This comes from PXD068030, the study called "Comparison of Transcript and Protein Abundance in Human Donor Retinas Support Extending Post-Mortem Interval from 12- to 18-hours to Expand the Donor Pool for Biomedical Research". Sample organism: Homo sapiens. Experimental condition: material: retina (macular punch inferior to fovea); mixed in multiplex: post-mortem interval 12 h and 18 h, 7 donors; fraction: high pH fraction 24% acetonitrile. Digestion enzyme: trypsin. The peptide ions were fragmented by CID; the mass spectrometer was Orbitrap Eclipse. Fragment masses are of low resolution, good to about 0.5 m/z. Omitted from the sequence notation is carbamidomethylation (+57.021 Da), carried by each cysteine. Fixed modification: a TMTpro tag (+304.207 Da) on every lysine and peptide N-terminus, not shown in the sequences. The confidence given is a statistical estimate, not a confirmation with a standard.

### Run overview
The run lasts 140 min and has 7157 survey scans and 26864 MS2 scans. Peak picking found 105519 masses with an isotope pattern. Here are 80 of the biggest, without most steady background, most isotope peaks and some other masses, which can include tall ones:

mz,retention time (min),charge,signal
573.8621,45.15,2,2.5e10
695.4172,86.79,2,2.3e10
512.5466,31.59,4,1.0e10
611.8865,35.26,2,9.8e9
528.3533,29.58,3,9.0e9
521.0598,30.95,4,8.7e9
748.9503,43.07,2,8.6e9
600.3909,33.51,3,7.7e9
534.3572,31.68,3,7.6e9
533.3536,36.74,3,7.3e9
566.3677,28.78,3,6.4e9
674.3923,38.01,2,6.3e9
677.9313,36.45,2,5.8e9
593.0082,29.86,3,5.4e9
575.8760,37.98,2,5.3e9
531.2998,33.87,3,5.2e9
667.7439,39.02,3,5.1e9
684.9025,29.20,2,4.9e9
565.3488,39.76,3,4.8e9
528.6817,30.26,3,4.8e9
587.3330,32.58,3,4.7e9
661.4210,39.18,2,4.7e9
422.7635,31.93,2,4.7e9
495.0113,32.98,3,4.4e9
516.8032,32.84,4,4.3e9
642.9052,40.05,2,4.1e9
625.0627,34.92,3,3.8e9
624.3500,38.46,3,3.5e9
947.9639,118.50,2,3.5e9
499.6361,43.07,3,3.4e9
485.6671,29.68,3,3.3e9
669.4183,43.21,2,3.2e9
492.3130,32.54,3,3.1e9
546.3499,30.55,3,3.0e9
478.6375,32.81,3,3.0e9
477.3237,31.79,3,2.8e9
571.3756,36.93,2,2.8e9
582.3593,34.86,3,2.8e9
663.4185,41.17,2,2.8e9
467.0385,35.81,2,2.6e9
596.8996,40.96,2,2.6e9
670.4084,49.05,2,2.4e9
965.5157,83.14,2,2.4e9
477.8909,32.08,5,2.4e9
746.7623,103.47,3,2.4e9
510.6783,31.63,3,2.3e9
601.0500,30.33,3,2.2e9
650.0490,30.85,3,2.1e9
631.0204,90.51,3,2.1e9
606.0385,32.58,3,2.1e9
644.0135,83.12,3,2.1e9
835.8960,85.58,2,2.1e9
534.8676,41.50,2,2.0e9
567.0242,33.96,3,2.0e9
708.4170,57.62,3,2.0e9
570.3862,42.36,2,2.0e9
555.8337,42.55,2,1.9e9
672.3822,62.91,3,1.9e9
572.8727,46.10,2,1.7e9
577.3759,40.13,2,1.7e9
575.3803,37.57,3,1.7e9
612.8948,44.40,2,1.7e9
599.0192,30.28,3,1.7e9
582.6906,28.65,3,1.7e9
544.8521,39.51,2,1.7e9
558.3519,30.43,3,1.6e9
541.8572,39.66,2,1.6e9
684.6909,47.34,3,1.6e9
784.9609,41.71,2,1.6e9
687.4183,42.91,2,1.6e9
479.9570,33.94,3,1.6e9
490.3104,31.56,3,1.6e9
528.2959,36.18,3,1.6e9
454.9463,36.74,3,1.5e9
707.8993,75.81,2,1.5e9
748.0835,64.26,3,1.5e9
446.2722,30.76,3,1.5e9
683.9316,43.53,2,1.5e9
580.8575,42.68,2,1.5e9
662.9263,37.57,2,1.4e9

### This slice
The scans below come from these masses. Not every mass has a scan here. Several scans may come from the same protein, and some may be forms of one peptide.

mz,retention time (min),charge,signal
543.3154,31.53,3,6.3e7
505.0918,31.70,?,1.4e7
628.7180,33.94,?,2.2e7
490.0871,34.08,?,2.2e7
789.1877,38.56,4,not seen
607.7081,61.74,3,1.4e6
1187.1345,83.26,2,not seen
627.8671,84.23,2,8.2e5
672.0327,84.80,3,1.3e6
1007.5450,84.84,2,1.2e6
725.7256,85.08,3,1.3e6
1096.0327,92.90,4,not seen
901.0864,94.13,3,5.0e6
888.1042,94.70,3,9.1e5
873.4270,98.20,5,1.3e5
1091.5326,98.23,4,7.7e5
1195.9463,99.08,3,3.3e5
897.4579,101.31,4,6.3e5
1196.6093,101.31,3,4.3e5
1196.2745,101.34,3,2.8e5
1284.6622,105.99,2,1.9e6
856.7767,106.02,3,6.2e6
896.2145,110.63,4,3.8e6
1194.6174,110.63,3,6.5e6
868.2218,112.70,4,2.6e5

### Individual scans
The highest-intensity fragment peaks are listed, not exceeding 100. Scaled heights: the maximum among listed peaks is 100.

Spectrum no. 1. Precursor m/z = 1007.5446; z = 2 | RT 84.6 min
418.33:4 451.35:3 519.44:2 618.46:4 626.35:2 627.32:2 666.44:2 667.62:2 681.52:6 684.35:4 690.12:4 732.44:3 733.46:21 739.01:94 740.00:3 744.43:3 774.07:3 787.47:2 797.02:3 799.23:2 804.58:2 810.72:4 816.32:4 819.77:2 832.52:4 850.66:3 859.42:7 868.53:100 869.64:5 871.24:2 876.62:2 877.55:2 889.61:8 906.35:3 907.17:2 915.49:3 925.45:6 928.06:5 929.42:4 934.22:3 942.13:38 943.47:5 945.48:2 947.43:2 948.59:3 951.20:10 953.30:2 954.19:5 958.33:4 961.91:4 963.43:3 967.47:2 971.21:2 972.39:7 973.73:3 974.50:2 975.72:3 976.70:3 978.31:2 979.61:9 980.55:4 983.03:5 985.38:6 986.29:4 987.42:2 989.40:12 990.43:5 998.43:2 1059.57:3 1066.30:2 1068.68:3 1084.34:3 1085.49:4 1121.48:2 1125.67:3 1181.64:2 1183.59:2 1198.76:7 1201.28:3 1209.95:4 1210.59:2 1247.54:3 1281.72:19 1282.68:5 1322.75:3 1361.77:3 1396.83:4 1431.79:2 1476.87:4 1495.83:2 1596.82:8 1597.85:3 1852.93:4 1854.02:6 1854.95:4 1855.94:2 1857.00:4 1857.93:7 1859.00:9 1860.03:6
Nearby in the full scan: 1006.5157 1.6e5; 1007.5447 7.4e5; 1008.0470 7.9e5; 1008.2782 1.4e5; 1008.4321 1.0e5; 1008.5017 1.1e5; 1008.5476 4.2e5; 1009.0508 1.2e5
Fragment ions: 816.32 [y7] | 929.42 [y8] | 1125.67 [y10] | 1281.72 [y11] | 1495.83 [y13] | 1596.82 [y14] | 418.33 [b1] | 519.44 [b2] | 618.46 [b3] | 733.46 [b4] | 889.61 [b5] | 1198.76 [b8] | 1361.77 [b9] | 1476.87 [b10] | 739.01 [b10++] | 868.53 [b13++] | 942.13 [b14++] | 1068.68 [b7-NH3] | 1282.68 [y11 isotope] | 1597.85 [y14 isotope]
Best match: LTVDRPVIYDGSDFL
Certainty: 0.99
Source protein: FYVE and coiled-coil domain-containing protein 1 (FYCO1, Q9BQS8)

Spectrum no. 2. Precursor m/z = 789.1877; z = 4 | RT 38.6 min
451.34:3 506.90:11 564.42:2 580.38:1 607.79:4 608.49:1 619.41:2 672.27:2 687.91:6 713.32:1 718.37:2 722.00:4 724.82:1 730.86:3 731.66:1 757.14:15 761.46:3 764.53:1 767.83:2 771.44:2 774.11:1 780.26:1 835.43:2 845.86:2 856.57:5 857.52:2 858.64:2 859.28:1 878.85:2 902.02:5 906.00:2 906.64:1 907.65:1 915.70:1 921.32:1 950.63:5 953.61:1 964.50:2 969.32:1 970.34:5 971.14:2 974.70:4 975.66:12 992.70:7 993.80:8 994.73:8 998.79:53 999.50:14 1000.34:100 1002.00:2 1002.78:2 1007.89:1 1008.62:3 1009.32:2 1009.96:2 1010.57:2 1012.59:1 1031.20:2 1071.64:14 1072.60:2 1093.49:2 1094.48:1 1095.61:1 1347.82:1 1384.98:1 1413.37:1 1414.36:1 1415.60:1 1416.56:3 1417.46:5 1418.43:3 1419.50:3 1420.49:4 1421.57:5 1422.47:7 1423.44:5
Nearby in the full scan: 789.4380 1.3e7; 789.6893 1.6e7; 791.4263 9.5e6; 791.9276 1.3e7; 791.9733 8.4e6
Fragment ions: 451.34 [y1] | 506.90 [y3++] | 722.00 [y7++] | 687.91 [y10+++] | 730.86 [y11+++] | 1093.49 [b7] | 856.57 [b10++] | 1071.64 [b14++] | 994.73 [y3-H2O] | 1094.48 [b7 isotope]
Best match: SQVSEEEGKEVESDKEK
Certainty: 0.99
Source protein: Protein 4.1 (EPB41, P11171)

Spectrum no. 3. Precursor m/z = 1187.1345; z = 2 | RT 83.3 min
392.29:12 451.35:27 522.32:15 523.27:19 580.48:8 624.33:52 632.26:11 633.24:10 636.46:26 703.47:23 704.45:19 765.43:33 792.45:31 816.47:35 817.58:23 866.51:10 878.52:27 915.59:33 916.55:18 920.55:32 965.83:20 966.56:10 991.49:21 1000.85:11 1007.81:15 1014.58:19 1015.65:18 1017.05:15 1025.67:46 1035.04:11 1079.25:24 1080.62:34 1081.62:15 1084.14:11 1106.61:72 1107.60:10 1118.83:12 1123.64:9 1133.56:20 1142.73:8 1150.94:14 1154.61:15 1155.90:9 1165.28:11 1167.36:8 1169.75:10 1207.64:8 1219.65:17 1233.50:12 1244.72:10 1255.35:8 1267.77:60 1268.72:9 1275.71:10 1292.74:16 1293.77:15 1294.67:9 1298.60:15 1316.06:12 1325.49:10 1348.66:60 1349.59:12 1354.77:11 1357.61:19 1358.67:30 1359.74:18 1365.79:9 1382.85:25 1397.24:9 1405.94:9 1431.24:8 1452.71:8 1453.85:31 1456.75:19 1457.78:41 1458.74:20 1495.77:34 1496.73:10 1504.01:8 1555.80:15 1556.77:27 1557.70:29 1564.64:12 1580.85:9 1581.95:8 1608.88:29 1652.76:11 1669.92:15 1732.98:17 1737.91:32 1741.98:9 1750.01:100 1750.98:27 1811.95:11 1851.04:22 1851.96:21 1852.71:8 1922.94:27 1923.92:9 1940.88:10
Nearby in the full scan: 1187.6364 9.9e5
Fragment ions: 451.35 [y1] | 522.32 [y2] | 636.46 [y3] | 765.43 [y4] | 878.52 [y5] | 1025.67 [y6] | 1154.61 [y7] | 1267.77 [y8] | 1382.85 [y9] | 1453.85 [y10] | 1750.01 [y13] | 1851.04 [y14] | 392.29 [b1] | 523.27 [b2] | 624.33 [b3] | 792.45 [b5] | 920.55 [b6] | 991.49 [b7] | 1106.61 [b8] | 1219.65 [b9] | 1348.66 [b10] | 1495.77 [b11] | 1608.88 [b12] | 1737.91 [b13] | 1922.94 [b15] | 1365.79 [y9-NH3] | 1732.98 [y13-NH3] | 703.47 [b4-H2O] | 1580.85 [a12] | 1107.60 [b8 isotope] | 1268.72 [y8 isotope] | 1349.59 [b10 isotope] | 1496.73 [b11 isotope] | 1750.98 [y13 isotope] | 1923.92 [b15 isotope]
Best match: SMTPAQADLEFLENAK
Certainty: 0.99
Source protein: Protein 4.1 (EPB41, P11171)

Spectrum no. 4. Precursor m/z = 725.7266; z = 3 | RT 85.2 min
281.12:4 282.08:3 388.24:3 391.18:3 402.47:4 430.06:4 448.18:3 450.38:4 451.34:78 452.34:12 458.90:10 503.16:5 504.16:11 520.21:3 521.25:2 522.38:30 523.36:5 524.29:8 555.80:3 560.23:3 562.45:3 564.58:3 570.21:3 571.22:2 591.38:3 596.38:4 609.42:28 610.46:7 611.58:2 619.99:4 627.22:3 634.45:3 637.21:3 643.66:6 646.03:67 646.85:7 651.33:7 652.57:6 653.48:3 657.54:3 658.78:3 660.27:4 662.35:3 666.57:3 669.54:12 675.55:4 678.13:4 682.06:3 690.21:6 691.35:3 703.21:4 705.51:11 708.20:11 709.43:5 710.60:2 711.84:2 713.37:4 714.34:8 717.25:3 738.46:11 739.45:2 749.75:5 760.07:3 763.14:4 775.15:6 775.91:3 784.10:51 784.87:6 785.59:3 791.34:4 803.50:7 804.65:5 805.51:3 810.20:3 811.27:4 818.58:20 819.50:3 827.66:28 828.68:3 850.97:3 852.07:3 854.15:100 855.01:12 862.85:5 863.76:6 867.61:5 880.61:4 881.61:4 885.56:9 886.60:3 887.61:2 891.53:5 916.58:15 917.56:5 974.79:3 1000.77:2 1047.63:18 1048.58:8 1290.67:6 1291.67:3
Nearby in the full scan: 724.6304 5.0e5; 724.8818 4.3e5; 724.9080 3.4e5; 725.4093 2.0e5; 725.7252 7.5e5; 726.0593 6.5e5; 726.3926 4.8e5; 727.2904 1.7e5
Fragment ions: 451.34 [y1] | 522.38 [y2] | 609.42 [y3] | 738.46 [y4] | 885.56 [y5] | 562.45 [b3] | 803.50 [b5] | 916.58 [b6] | 458.90 [b6++] | 1047.63 [b7] | 1290.67 [b9] | 646.03 [b9++] | 784.10 [b11++] | 827.66 [b12++] | 591.38 [y3-H2O] | 818.58 [b12-H2O++] | 854.15 [b13-H2O++] | 452.34 [y1 isotope] | 523.36 [y2 isotope] | 610.46 [y3 isotope] | 739.45 [y4 isotope] | 886.60 [y5 isotope] | 917.56 [b6 isotope] | 1048.58 [b7 isotope] | 1291.67 [b9 isotope]
Best match: GEAQLLMNEFESAK
Certainty: 0.99
Source protein: Peptidyl-prolyl cis-trans isomerase FKBP5 (FKBP5, Q13451)

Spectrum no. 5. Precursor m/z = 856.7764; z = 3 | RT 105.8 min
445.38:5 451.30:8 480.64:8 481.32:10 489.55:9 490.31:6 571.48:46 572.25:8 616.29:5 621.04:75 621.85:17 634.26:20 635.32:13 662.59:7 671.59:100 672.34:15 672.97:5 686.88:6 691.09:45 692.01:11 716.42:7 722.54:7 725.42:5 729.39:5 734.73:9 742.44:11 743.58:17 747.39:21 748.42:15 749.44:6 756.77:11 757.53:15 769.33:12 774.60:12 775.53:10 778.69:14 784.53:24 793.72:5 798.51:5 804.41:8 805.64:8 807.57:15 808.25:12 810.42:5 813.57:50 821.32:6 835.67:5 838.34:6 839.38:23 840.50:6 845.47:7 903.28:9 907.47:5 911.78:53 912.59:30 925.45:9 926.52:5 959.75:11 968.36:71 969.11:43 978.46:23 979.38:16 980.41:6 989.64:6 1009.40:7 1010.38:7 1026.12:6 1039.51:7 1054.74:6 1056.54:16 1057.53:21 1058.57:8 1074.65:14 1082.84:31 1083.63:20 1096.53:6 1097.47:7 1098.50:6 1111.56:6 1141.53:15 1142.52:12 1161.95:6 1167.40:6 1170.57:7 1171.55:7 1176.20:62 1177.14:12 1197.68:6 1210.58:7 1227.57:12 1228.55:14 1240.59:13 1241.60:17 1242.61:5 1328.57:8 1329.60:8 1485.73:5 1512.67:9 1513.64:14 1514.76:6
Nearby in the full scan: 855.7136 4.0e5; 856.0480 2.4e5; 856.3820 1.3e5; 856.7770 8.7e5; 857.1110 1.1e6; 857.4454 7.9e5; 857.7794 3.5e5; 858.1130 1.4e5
Fragment ions: 634.26 [y6] | 747.39 [y7] | 1056.54 [y10] | 1170.57 [y11] | 1227.57 [y12] | 1328.57 [y13] | 907.47 [b6] | 978.46 [b7] | 1141.53 [b8] | 571.48 [b8++] | 1240.59 [b9] | 621.04 [b9++] | 671.59 [b10++] | 1512.67 [b12] | 756.77 [b12++] | 805.64 [b13++] | 911.78 [b15++] | 968.36 [b16++] | 1082.84 [b19++] | 616.29 [y6-H2O] | 729.39 [y7-H2O] | 691.09 [b11-H2O++] | 979.38 [b7 isotope] | 1142.52 [b8 isotope] | 1329.60 [y13 isotope]
Best match: LASDESAYVTGNPVIIDGGWSL
Certainty: 0.90
Source protein: Dehydrogenase/reductase SDR family member 6 (BDH2, Q9BUT1)

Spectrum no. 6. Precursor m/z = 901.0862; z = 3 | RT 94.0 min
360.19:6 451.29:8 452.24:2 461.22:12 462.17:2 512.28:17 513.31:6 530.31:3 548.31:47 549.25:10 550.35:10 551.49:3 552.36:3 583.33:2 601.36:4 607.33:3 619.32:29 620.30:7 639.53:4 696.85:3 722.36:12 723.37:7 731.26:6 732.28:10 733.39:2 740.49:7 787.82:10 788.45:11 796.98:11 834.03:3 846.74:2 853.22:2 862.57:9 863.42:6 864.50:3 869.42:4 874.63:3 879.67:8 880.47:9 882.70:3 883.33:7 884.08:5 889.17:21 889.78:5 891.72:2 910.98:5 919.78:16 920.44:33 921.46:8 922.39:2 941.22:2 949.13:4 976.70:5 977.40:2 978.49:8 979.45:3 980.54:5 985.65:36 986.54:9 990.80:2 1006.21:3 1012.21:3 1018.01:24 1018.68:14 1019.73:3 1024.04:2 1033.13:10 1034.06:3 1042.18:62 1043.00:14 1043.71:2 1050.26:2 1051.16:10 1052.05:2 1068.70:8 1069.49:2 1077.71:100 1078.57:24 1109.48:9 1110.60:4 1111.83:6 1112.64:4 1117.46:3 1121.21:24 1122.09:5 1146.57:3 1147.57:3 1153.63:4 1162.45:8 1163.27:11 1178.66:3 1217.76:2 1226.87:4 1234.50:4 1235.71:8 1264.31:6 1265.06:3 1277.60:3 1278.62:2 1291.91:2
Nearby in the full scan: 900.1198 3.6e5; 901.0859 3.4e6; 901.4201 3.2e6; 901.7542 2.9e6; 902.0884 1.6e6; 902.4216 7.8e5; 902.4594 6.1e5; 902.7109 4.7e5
Fragment ions: 360.19 [y3] | 461.22 [y4] | 548.31 [y5] | 619.32 [y6] | 732.28 [y7] | 978.49 [y9] | 1109.48 [y10] | 607.33 [b3] | 722.36 [b4] | 920.44 [b6] | 1146.57 [b8] | 1277.60 [b9] | 796.98 [b12++] | 862.57 [b13++] | 919.78 [b14++] | 985.65 [b15++] | 1042.18 [b16++] | 1077.71 [b17++] | 1121.21 [b18++] | 530.31 [y5-H2O] | 787.82 [b12-H2O++] | 1033.13 [b16-H2O++] | 462.17 [y4 isotope] | 549.25 [y5 isotope] | 620.30 [y6 isotope] | 723.37 [b4 isotope] | 733.39 [y7 isotope] | 921.46 [b6 isotope] | 979.45 [y9 isotope] | 1110.60 [y10 isotope] | 1147.57 [b8 isotope] | 1278.62 [b9 isotope]
Best match: SQSDPTPEMDSLMDMLASTQGR
Certainty: 0.99
Source protein: Purkinje cell protein 2 homolog (PCP2, Q8IVA1)

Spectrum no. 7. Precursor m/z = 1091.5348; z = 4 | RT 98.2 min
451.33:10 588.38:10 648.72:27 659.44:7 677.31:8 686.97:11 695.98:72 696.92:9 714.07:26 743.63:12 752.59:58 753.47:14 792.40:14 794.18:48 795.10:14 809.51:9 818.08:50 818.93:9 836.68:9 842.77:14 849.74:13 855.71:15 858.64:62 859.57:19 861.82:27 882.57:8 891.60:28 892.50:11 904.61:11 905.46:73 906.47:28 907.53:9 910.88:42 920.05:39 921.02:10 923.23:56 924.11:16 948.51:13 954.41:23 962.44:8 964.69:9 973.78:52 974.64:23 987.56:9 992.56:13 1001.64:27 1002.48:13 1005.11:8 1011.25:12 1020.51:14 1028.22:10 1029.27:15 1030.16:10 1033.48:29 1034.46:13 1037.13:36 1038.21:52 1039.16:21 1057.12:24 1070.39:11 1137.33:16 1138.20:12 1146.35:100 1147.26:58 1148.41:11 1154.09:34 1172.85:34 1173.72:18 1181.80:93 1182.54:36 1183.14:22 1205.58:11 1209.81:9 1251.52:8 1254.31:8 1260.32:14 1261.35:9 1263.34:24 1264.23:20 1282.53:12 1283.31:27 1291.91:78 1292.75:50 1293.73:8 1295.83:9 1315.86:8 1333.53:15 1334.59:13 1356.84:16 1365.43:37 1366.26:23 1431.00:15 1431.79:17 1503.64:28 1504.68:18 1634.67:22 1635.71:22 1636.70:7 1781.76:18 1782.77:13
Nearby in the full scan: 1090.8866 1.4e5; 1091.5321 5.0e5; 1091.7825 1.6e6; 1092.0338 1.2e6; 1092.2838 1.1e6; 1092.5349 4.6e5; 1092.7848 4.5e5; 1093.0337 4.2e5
Fragment ions: 451.33 [y1] | 588.38 [y2] | 659.44 [y3] | 1295.83 [y9] | 714.07 [y10++] | 794.18 [y11++] | 858.64 [y12++] | 923.23 [y13++] | 973.78 [y14++] | 1038.21 [y15++] | 1146.35 [y17++] | 1181.80 [y18++] | 1263.34 [y19++] | 1291.91 [y20++] | 1365.43 [y21++] | 1431.00 [y22++] | 954.41 [y22+++] | 677.31 [b3] | 792.40 [b4] | 905.46 [b5] | 962.44 [b6] | 1033.48 [b7] | 1205.58 [b9] | 1333.53 [b10] | 695.98 [b11++] | 1503.64 [b12] | 752.59 [b12++] | 1634.67 [b13] | 818.08 [b13++] | 1781.76 [b14] | 920.05 [b15++] | 1037.13 [b17++] | 1209.81 [b20++] | 1260.32 [b21++] | 906.47 [b5 isotope] | 1034.46 [b7 isotope] | 1334.59 [b10 isotope] | 1504.68 [b12 isotope] | 1635.71 [b13 isotope] | 1782.77 [b14 isotope]
Best match: NEEDIGAGDQGLMFGYATDETEECMPLTIVLAHK
Certainty: 0.99
Source protein: S-adenosylmethionine synthase isoform type-2 (MAT2A, P31153)

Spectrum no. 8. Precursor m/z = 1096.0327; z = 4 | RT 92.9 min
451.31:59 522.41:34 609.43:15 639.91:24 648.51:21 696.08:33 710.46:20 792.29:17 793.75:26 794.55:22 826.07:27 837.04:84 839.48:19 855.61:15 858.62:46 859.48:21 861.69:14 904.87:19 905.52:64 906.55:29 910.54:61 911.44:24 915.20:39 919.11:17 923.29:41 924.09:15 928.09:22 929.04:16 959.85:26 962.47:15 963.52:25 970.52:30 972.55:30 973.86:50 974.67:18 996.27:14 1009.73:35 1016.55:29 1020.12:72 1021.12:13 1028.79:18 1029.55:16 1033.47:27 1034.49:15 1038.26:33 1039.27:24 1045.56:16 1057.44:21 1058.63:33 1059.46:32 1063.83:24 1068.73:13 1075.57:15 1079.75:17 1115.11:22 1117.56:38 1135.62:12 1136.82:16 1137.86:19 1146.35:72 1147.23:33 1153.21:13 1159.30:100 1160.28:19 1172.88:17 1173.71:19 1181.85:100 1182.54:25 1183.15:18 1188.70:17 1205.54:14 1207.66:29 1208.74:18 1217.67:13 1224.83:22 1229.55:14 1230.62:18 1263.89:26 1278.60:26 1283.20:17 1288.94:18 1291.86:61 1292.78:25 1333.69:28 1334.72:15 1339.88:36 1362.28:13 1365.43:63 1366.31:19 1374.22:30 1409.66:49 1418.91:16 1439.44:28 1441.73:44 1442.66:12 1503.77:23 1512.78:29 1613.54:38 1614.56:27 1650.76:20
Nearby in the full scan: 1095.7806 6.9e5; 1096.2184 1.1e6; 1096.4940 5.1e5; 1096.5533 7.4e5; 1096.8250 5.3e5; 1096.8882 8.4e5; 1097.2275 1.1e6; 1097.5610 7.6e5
Fragment ions: 451.31 [y1] | 648.51 [y9++] | 858.62 [y12++] | 923.29 [y13++] | 1038.26 [y15++] | 1146.35 [y17++] | 1181.85 [y18++] | 1291.86 [y20++] | 861.69 [y20+++] | 1365.43 [y21++] | 910.54 [y21+++] | 1159.30 [y29+++] | 792.29 [b4] | 905.52 [b5] | 962.47 [b6] | 1033.47 [b7] | 1205.54 [b9] | 1333.69 [b10] | 1503.77 [b12] | 1650.76 [b13] | 1153.21 [b19++] | 1217.67 [b20++] | 1016.55 [b7-NH3 or y24+++] | 906.55 [b5 isotope] | 1034.49 [b7 isotope] | 1334.72 [b10 isotope]
Best match: NEEDIGAGDQGLM[Oxidation]FGYATDETEECMPLTIVLAHK picked at isotope +2
Certainty: 0.99
Source protein: S-adenosylmethionine synthase isoform type-2 (MAT2A, P31153)

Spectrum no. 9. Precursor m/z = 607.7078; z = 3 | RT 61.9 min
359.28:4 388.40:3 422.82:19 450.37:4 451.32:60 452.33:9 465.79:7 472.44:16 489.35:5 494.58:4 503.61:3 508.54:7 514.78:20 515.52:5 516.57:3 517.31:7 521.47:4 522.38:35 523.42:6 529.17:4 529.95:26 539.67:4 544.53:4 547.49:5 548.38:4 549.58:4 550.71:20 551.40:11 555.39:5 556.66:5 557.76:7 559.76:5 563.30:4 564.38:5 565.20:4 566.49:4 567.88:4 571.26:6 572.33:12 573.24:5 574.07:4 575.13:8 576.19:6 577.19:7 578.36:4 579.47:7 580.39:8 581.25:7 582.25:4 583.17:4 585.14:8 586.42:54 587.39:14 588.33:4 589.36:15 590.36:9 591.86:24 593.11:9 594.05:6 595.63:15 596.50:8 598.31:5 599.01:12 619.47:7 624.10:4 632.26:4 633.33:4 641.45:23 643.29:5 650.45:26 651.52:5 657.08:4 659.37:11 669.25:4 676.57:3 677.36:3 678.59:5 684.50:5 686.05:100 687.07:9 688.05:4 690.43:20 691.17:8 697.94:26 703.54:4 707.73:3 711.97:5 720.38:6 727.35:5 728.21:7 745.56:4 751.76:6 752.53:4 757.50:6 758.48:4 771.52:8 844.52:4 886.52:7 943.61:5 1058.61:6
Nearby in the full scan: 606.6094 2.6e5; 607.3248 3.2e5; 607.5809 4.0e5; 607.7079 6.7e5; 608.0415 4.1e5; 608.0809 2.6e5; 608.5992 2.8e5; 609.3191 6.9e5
Fragment ions: 451.32 [y1] | 522.38 [y2] | 650.45 [y3] | 844.52 [b5] | 422.82 [b5++] | 943.61 [b6] | 472.44 [b6++] | 1058.61 [b7] | 586.42 [b8++] | 686.05 [b10++] | 641.45 [b9-H2O++] | 589.36 [a3] | 529.95 [b7++ or y7-H2O++] | 452.33 [y1 isotope] | 523.42 [y2 isotope] | 651.52 [y3 isotope]
Best match: LQAQVVDLQAK
Certainty: 0.99
Source protein: FYVE and coiled-coil domain-containing protein 1 (FYCO1, Q9BQS8)

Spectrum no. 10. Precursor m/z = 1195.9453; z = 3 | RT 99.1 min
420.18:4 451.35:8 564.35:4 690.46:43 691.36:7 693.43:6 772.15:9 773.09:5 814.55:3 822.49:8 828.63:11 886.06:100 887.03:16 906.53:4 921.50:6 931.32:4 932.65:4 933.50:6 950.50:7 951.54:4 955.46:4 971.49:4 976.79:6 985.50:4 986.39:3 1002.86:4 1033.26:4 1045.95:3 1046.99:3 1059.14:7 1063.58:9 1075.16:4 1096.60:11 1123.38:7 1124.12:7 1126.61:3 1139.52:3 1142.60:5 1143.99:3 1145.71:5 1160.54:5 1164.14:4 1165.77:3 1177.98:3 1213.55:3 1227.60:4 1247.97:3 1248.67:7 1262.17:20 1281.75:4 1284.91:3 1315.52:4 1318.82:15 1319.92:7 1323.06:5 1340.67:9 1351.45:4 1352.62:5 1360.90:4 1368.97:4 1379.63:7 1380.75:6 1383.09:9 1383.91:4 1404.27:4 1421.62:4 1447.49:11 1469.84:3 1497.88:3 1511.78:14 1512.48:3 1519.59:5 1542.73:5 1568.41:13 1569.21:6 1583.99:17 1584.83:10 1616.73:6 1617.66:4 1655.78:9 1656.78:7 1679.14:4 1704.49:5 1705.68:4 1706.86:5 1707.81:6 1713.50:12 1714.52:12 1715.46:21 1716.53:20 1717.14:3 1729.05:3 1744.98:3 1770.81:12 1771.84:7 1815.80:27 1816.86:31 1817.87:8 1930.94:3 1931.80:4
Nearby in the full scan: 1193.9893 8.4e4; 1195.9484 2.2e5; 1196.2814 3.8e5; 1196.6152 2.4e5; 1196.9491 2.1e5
Fragment ions: 451.35 [y1] | 564.35 [y2] | 693.43 [y3] | 822.49 [y4] | 950.50 [y5] | 1063.58 [y6] | 1340.67 [y8] | 1469.84 [y9] | 1616.73 [y10] | 1744.98 [y11] | 1815.80 [y12] | 1930.94 [y13] | 1583.99 [y23++] | 420.18 [b1] | 955.46 [b5] | 1379.63 [b9] | 690.46 [b9++] | 1542.73 [b10] | 772.15 [b10++] | 1655.78 [b11] | 828.63 [b11++] | 1770.81 [b12] | 886.06 [b12++] | 921.50 [b13++] | 985.50 [b14++] | 1059.14 [b15++] | 1262.17 [b18++] | 1318.82 [b19++] | 1383.09 [b20++] | 1447.49 [b21++] | 1511.78 [b22++] | 1568.41 [b23++] | 933.50 [y5-NH3] | 951.54 [y5 isotope] | 1380.75 [b9 isotope] | 1617.66 [y10 isotope] | 1656.78 [b11 isotope] | 1771.84 [b12 isotope] | 1816.86 [y12 isotope] | 1931.80 [y13 isotope]
Best match: DESYRPIVDYIDAQFENYLQEELK
Certainty: 0.99
Source protein: Septin-8 (SEPTIN8, Q92599)

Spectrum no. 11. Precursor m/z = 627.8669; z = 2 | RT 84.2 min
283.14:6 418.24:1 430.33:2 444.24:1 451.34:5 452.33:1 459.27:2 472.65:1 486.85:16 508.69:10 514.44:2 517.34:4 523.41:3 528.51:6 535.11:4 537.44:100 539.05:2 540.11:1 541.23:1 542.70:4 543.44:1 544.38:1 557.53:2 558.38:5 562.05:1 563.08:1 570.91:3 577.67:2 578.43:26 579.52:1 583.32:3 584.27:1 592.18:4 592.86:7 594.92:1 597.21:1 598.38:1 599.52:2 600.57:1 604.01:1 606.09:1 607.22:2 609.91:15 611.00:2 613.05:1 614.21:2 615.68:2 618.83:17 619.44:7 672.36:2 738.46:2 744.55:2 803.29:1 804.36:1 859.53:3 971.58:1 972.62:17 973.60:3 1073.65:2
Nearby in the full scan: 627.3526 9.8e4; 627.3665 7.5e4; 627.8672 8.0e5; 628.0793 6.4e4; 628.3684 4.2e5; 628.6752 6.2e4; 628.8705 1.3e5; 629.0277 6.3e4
Fragment ions: 283.14 [y2] | 517.34 [b2] | 744.55 [b4] | 859.53 [b5] | 972.62 [b6] | 618.83 [precursor-H2O++] | 973.60 [b6 isotope]
Best match: LVINDLTY
Certainty: 0.85
Source protein: Calcium uniporter protein, mitochondrial (MCU, Q8NE86)

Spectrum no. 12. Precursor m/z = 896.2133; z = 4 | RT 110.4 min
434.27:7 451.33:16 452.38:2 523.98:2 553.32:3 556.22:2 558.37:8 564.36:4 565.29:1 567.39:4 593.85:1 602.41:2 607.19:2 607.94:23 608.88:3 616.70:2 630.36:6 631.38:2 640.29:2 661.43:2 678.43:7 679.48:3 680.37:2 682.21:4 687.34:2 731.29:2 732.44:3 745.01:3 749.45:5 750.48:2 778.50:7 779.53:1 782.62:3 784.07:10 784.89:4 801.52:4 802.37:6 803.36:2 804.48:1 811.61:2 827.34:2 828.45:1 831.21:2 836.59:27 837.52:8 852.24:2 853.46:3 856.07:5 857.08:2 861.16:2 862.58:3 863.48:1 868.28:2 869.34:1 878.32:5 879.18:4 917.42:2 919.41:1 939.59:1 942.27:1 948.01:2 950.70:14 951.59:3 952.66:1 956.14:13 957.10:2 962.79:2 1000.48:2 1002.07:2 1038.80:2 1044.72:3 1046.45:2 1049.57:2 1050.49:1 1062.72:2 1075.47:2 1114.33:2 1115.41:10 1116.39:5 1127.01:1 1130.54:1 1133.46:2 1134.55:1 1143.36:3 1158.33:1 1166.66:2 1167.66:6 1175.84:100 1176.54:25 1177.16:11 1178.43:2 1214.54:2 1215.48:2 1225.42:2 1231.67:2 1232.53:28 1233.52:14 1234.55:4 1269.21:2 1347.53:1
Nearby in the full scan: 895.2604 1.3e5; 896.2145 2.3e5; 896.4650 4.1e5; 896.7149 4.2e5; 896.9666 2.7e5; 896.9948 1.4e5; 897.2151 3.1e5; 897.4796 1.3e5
Fragment ions: 451.33 [y1] | 564.36 [y2] | 678.43 [y3] | 749.45 [y4] | 862.58 [y5] | 856.07 [y13++] | 956.14 [y15++] | 1175.84 [y19++] | 630.36 [b3] | 802.37 [b5] | 1133.46 [b8] | 836.59 [b13++] | 661.43 [y3-NH3] | 732.44 [y4-NH3] | 1115.41 [b8-H2O] | 1214.54 [b9-H2O] | 1232.53 [b9 or b20++] | 452.38 [y1 isotope] | 565.29 [y2 isotope] | 631.38 [b3 isotope] | 679.48 [y3 isotope] | 750.48 [y4 isotope] | 803.36 [b5 isotope] | 863.48 [y5 isotope] | 1116.39 [b8-H2O isotope] | 1134.55 [b8 isotope] | 1215.48 [b9-H2O isotope]
Best match: EPVGDDESVPENVLSFDDLTADALANLK
Certainty: 0.99
Source protein: Serine--tRNA ligase, cytoplasmic (SARS1, P49591)

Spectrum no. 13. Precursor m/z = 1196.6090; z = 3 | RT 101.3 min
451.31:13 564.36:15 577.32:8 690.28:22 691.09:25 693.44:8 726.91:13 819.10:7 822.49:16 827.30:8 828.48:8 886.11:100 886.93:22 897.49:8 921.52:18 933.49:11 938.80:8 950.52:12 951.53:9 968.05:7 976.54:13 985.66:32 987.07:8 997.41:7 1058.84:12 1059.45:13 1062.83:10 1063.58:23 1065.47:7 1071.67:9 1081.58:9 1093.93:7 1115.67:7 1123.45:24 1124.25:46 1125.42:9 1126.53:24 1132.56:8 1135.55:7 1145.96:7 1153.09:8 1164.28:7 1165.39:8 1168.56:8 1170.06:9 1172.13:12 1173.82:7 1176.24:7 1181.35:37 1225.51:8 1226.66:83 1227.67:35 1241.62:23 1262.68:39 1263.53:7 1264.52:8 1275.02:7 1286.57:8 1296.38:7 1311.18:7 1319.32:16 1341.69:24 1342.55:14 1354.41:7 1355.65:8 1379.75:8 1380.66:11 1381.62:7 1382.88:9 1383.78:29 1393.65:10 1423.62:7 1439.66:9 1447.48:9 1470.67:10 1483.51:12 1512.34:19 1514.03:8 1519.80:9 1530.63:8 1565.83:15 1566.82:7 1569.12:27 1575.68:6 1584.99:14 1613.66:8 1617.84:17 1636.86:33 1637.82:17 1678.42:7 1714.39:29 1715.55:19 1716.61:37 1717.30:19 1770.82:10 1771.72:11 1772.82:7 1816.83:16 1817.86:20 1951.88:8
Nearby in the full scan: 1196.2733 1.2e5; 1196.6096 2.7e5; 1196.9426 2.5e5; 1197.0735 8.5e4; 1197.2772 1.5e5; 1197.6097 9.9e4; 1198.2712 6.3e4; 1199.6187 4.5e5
Fragment ions: 451.31 [y1] | 564.36 [y2] | 693.44 [y3] | 822.49 [y4] | 950.52 [y5] | 1063.58 [y6] | 1226.66 [y7] | 1341.69 [y8] | 1470.67 [y9] | 1617.84 [y10] | 1816.83 [y12] | 1519.80 [y22++] | 1165.39 [b7] | 1264.52 [b8] | 1379.75 [b9] | 690.28 [b9++] | 1770.82 [b12] | 886.11 [b12++] | 921.52 [b13++] | 985.66 [b14++] | 1059.45 [b15++] | 1123.45 [b16++] | 1181.35 [b17++] | 1262.68 [b18++] | 1319.32 [b19++] | 1512.34 [b22++] | 1569.12 [b23++] | 933.49 [y5-NH3] | 976.54 [b14-H2O++] | 1172.13 [b17-H2O++] | 951.53 [y5 isotope] | 1227.67 [y7 isotope] | 1342.55 [y8 isotope] | 1771.72 [b12 isotope] | 1817.86 [y12 isotope]
Best match: DESYRPIVDYIDAQFEN[Deamidated]YLQEELK picked at isotope +1
Certainty: 0.90
Source protein: Septin-8 (SEPTIN8, Q92599)

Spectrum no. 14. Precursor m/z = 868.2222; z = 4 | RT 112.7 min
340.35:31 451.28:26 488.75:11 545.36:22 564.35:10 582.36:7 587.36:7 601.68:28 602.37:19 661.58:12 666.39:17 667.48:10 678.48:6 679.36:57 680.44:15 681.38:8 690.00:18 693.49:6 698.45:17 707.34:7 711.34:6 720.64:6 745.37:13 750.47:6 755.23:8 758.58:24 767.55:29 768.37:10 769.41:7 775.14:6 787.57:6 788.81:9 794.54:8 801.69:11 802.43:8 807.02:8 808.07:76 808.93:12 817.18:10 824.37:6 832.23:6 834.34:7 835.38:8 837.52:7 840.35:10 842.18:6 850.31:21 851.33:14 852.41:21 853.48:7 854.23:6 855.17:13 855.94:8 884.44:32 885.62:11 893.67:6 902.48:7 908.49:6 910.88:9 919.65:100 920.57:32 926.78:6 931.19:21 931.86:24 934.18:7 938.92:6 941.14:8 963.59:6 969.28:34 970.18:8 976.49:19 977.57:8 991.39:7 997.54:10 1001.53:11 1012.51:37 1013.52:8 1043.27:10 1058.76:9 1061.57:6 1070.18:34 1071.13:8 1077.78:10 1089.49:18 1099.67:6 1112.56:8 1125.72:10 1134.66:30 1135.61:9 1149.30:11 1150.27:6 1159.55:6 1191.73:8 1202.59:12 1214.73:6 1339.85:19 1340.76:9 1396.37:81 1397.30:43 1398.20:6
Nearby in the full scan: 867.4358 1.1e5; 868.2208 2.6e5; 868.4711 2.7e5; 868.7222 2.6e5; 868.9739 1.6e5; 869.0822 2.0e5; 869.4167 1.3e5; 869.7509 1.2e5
Fragment ions: 451.28 [y1] | 582.36 [y2] | 679.36 [y3] | 340.35 [y3++] | 587.36 [y7++] | 693.49 [y9++] | 855.17 [y12++] | 919.65 [y13++] | 969.28 [y14++] | 1012.51 [y15++] | 1070.18 [y16++] | 1134.66 [y17++] | 794.54 [y18+++] | 976.49 [b6] | 1089.49 [b7] | 1202.59 [b8] | 817.18 [b12++] | 1043.27 [b16++] | 1099.67 [b17++] | 1149.30 [b18++] | 1339.85 [b21++] | 1396.37 [b22++] | 1125.72 [y17-H2O++] | 808.07 [b12-H2O++] | 680.44 [y3 isotope]
Best match: VDDLNDLLEDSVEPIILVHEDIPMK
Certainty: 0.99
Source protein: Sacsin (SACS, Q9NZJ4)

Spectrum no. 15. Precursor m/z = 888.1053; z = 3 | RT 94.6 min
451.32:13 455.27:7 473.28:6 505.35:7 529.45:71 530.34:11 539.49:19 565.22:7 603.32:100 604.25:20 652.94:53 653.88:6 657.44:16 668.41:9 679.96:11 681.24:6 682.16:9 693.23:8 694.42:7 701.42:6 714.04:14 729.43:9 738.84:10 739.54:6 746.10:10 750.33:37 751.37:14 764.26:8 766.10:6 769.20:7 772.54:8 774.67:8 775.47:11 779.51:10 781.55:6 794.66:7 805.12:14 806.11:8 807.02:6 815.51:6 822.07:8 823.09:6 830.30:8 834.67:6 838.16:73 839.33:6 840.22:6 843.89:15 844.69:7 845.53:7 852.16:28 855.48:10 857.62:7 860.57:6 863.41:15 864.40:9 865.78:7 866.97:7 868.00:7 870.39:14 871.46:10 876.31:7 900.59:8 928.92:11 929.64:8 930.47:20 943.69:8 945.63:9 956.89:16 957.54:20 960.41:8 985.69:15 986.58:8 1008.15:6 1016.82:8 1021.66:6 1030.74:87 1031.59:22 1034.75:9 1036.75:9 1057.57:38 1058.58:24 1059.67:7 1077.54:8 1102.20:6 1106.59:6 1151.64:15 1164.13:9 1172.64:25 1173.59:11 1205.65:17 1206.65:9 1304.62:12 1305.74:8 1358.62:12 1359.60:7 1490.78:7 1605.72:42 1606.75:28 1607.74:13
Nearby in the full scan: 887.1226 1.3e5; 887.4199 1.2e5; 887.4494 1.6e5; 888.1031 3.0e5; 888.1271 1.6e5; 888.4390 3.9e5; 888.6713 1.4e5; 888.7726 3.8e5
Fragment ions: 603.32 [y5] | 750.33 [y6] | 863.41 [y7] | 960.41 [y8] | 1057.57 [y9] | 529.45 [y9++] | 1172.64 [y10] | 1358.62 [y12] | 679.96 [y12++] | 729.43 [y13++] | 505.35 [b2] | 668.41 [b3] | 815.51 [b4] | 930.47 [b5] | 1077.54 [b6] | 1205.65 [b7] | 1304.62 [b8] | 652.94 [b8++] | 1490.78 [b10] | 746.10 [b10++] | 1605.72 [b11] | 852.16 [b12++] | 900.59 [b13++] | 956.89 [b14++] | 1030.74 [b15++] | 1021.66 [b15-H2O++] | 604.25 [y5 isotope] | 751.37 [y6 isotope] | 864.40 [y7 isotope] | 1058.58 [y9 isotope] | 1173.59 [y10 isotope] | 1206.65 [b7 isotope] | 1305.74 [b8 isotope] | 1359.60 [y12 isotope] | 1606.75 [b11 isotope]
Best match: TVYFDFQVGEDPPLFPSEN[Deamidated]R
Certainty: 0.90
Source protein: Transmembrane emp24 domain-containing protein 7 (TMED7, Q9Y3B3) (or a close relative)

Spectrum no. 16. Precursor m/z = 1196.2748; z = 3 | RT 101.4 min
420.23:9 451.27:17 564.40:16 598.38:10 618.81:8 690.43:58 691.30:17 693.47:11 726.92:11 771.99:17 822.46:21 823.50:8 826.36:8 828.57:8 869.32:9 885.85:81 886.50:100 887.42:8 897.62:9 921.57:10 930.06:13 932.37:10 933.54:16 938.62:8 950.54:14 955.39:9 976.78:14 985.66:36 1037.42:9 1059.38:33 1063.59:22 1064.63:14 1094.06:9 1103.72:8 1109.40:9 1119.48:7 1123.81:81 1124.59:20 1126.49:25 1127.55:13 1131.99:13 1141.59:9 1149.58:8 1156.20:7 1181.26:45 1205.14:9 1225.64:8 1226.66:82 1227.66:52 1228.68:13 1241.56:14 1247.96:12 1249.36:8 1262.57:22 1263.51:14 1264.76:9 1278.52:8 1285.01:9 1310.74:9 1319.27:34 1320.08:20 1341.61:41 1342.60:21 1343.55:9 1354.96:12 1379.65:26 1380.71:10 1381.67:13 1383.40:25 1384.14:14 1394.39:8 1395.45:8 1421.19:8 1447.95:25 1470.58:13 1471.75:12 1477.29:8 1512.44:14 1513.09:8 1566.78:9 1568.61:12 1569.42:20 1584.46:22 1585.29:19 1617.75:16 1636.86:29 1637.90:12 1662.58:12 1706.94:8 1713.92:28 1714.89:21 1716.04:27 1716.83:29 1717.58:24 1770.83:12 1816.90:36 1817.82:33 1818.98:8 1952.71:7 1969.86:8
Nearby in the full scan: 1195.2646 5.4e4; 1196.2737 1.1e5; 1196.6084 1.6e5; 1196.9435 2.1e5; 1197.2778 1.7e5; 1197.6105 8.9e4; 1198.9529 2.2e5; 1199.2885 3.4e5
Against scan 10, this peptide measures about 0.99 Da heavier. Shared peaks include scan 10's b23++, y1, y2, y3, y4, y5, y6 and y23++.
Fragment ions: 451.27 [y1] | 564.40 [y2] | 693.47 [y3] | 822.46 [y4] | 950.54 [y5] | 1063.59 [y6] | 1226.66 [y7] | 1341.61 [y8] | 1470.58 [y9] | 1617.75 [y10] | 1816.90 [y12] | 1584.46 [y23++] | 420.23 [b1] | 955.39 [b5] | 1264.76 [b8] | 1379.65 [b9] | 690.43 [b9++] | 771.99 [b10++] | 828.57 [b11++] | 1770.83 [b12] | 885.85 [b12++] | 921.57 [b13++] | 1969.86 [b14] | 985.66 [b14++] | 1059.38 [b15++] | 1123.81 [b16++] | 1181.26 [b17++] | 1262.57 [b18++] | 1319.27 [b19++] | 1383.40 [b20++] | 1447.95 [b21++] | 1512.44 [b22++] | 1568.61 [b23++] | 823.50 [y4 isotope] | 1064.63 [y6 isotope] | 1227.66 [y7 isotope] | 1342.60 [y8 isotope] | 1380.71 [b9 isotope] | 1471.75 [y9 isotope] | 1817.82 [y12 isotope]
Best match: DESYRPIVDYIDAQFEN[Deamidated]YLQEELK
Certainty: 0.99
Source protein: Septin-8 (SEPTIN8, Q92599)

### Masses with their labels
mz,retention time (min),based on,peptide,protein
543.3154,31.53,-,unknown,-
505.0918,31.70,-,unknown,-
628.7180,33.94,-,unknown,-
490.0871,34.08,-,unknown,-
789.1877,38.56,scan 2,SQVSEEEGKEVESDKEK,EPB41
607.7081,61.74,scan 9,LQAQVVDLQAK,FYCO1
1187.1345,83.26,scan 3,SMTPAQADLEFLENAK,EPB41
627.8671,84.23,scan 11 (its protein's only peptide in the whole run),LVINDLTY,MCU (rests on one peptide)
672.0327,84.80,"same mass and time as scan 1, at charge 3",LTVDRPVIYDGSDFL,FYCO1
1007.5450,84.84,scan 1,LTVDRPVIYDGSDFL,FYCO1
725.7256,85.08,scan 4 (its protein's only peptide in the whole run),GEAQLLMNEFESAK,FKBP5 (rests on one peptide)
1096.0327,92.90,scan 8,NEEDIGAGDQGLM[Oxidation]FGYATDETEECMPLTIVLAHK picked at isotope +2,MAT2A
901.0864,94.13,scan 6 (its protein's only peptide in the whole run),SQSDPTPEMDSLMDMLASTQGR,PCP2 (rests on one peptide)
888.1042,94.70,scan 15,TVYFDFQVGEDPPLFPSEN[Deamidated]R,TMED7 (or a close relative)
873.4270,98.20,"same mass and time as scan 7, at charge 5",NEEDIGAGDQGLMFGYATDETEECMPLTIVLAHK,MAT2A
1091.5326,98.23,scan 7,NEEDIGAGDQGLMFGYATDETEECMPLTIVLAHK,MAT2A
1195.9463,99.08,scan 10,DESYRPIVDYIDAQFENYLQEELK,SEPTIN8
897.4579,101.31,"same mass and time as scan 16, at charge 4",DESYRPIVDYIDAQFEN[Deamidated]YLQEELK,SEPTIN8
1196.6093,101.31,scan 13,DESYRPIVDYIDAQFEN[Deamidated]YLQEELK picked at isotope +1,SEPTIN8
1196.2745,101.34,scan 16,DESYRPIVDYIDAQFEN[Deamidated]YLQEELK,SEPTIN8
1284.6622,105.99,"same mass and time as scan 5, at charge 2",LASDESAYVTGNPVIIDGGWSL,BDH2
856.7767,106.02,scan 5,LASDESAYVTGNPVIIDGGWSL,BDH2
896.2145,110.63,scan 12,EPVGDDESVPENVLSFDDLTADALANLK,SARS1
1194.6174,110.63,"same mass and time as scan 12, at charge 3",EPVGDDESVPENVLSFDDLTADALANLK,SARS1
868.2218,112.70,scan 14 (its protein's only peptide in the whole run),VDDLNDLLEDSVEPIILVHEDIPMK,SACS (rests on one peptide)

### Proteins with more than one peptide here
- Scans 1 and 9: 2 peptides of FYVE and coiled-coil domain-containing protein 1 (FYCO1, Q9BQS8). These scans cover residues 788-798 and 1464-1478 of its 1478 residues.
- Scans 2 and 3: 2 peptides of Protein 4.1 (EPB41, P11171). These scans cover residues 92-108 and 376-391 of its 864 residues.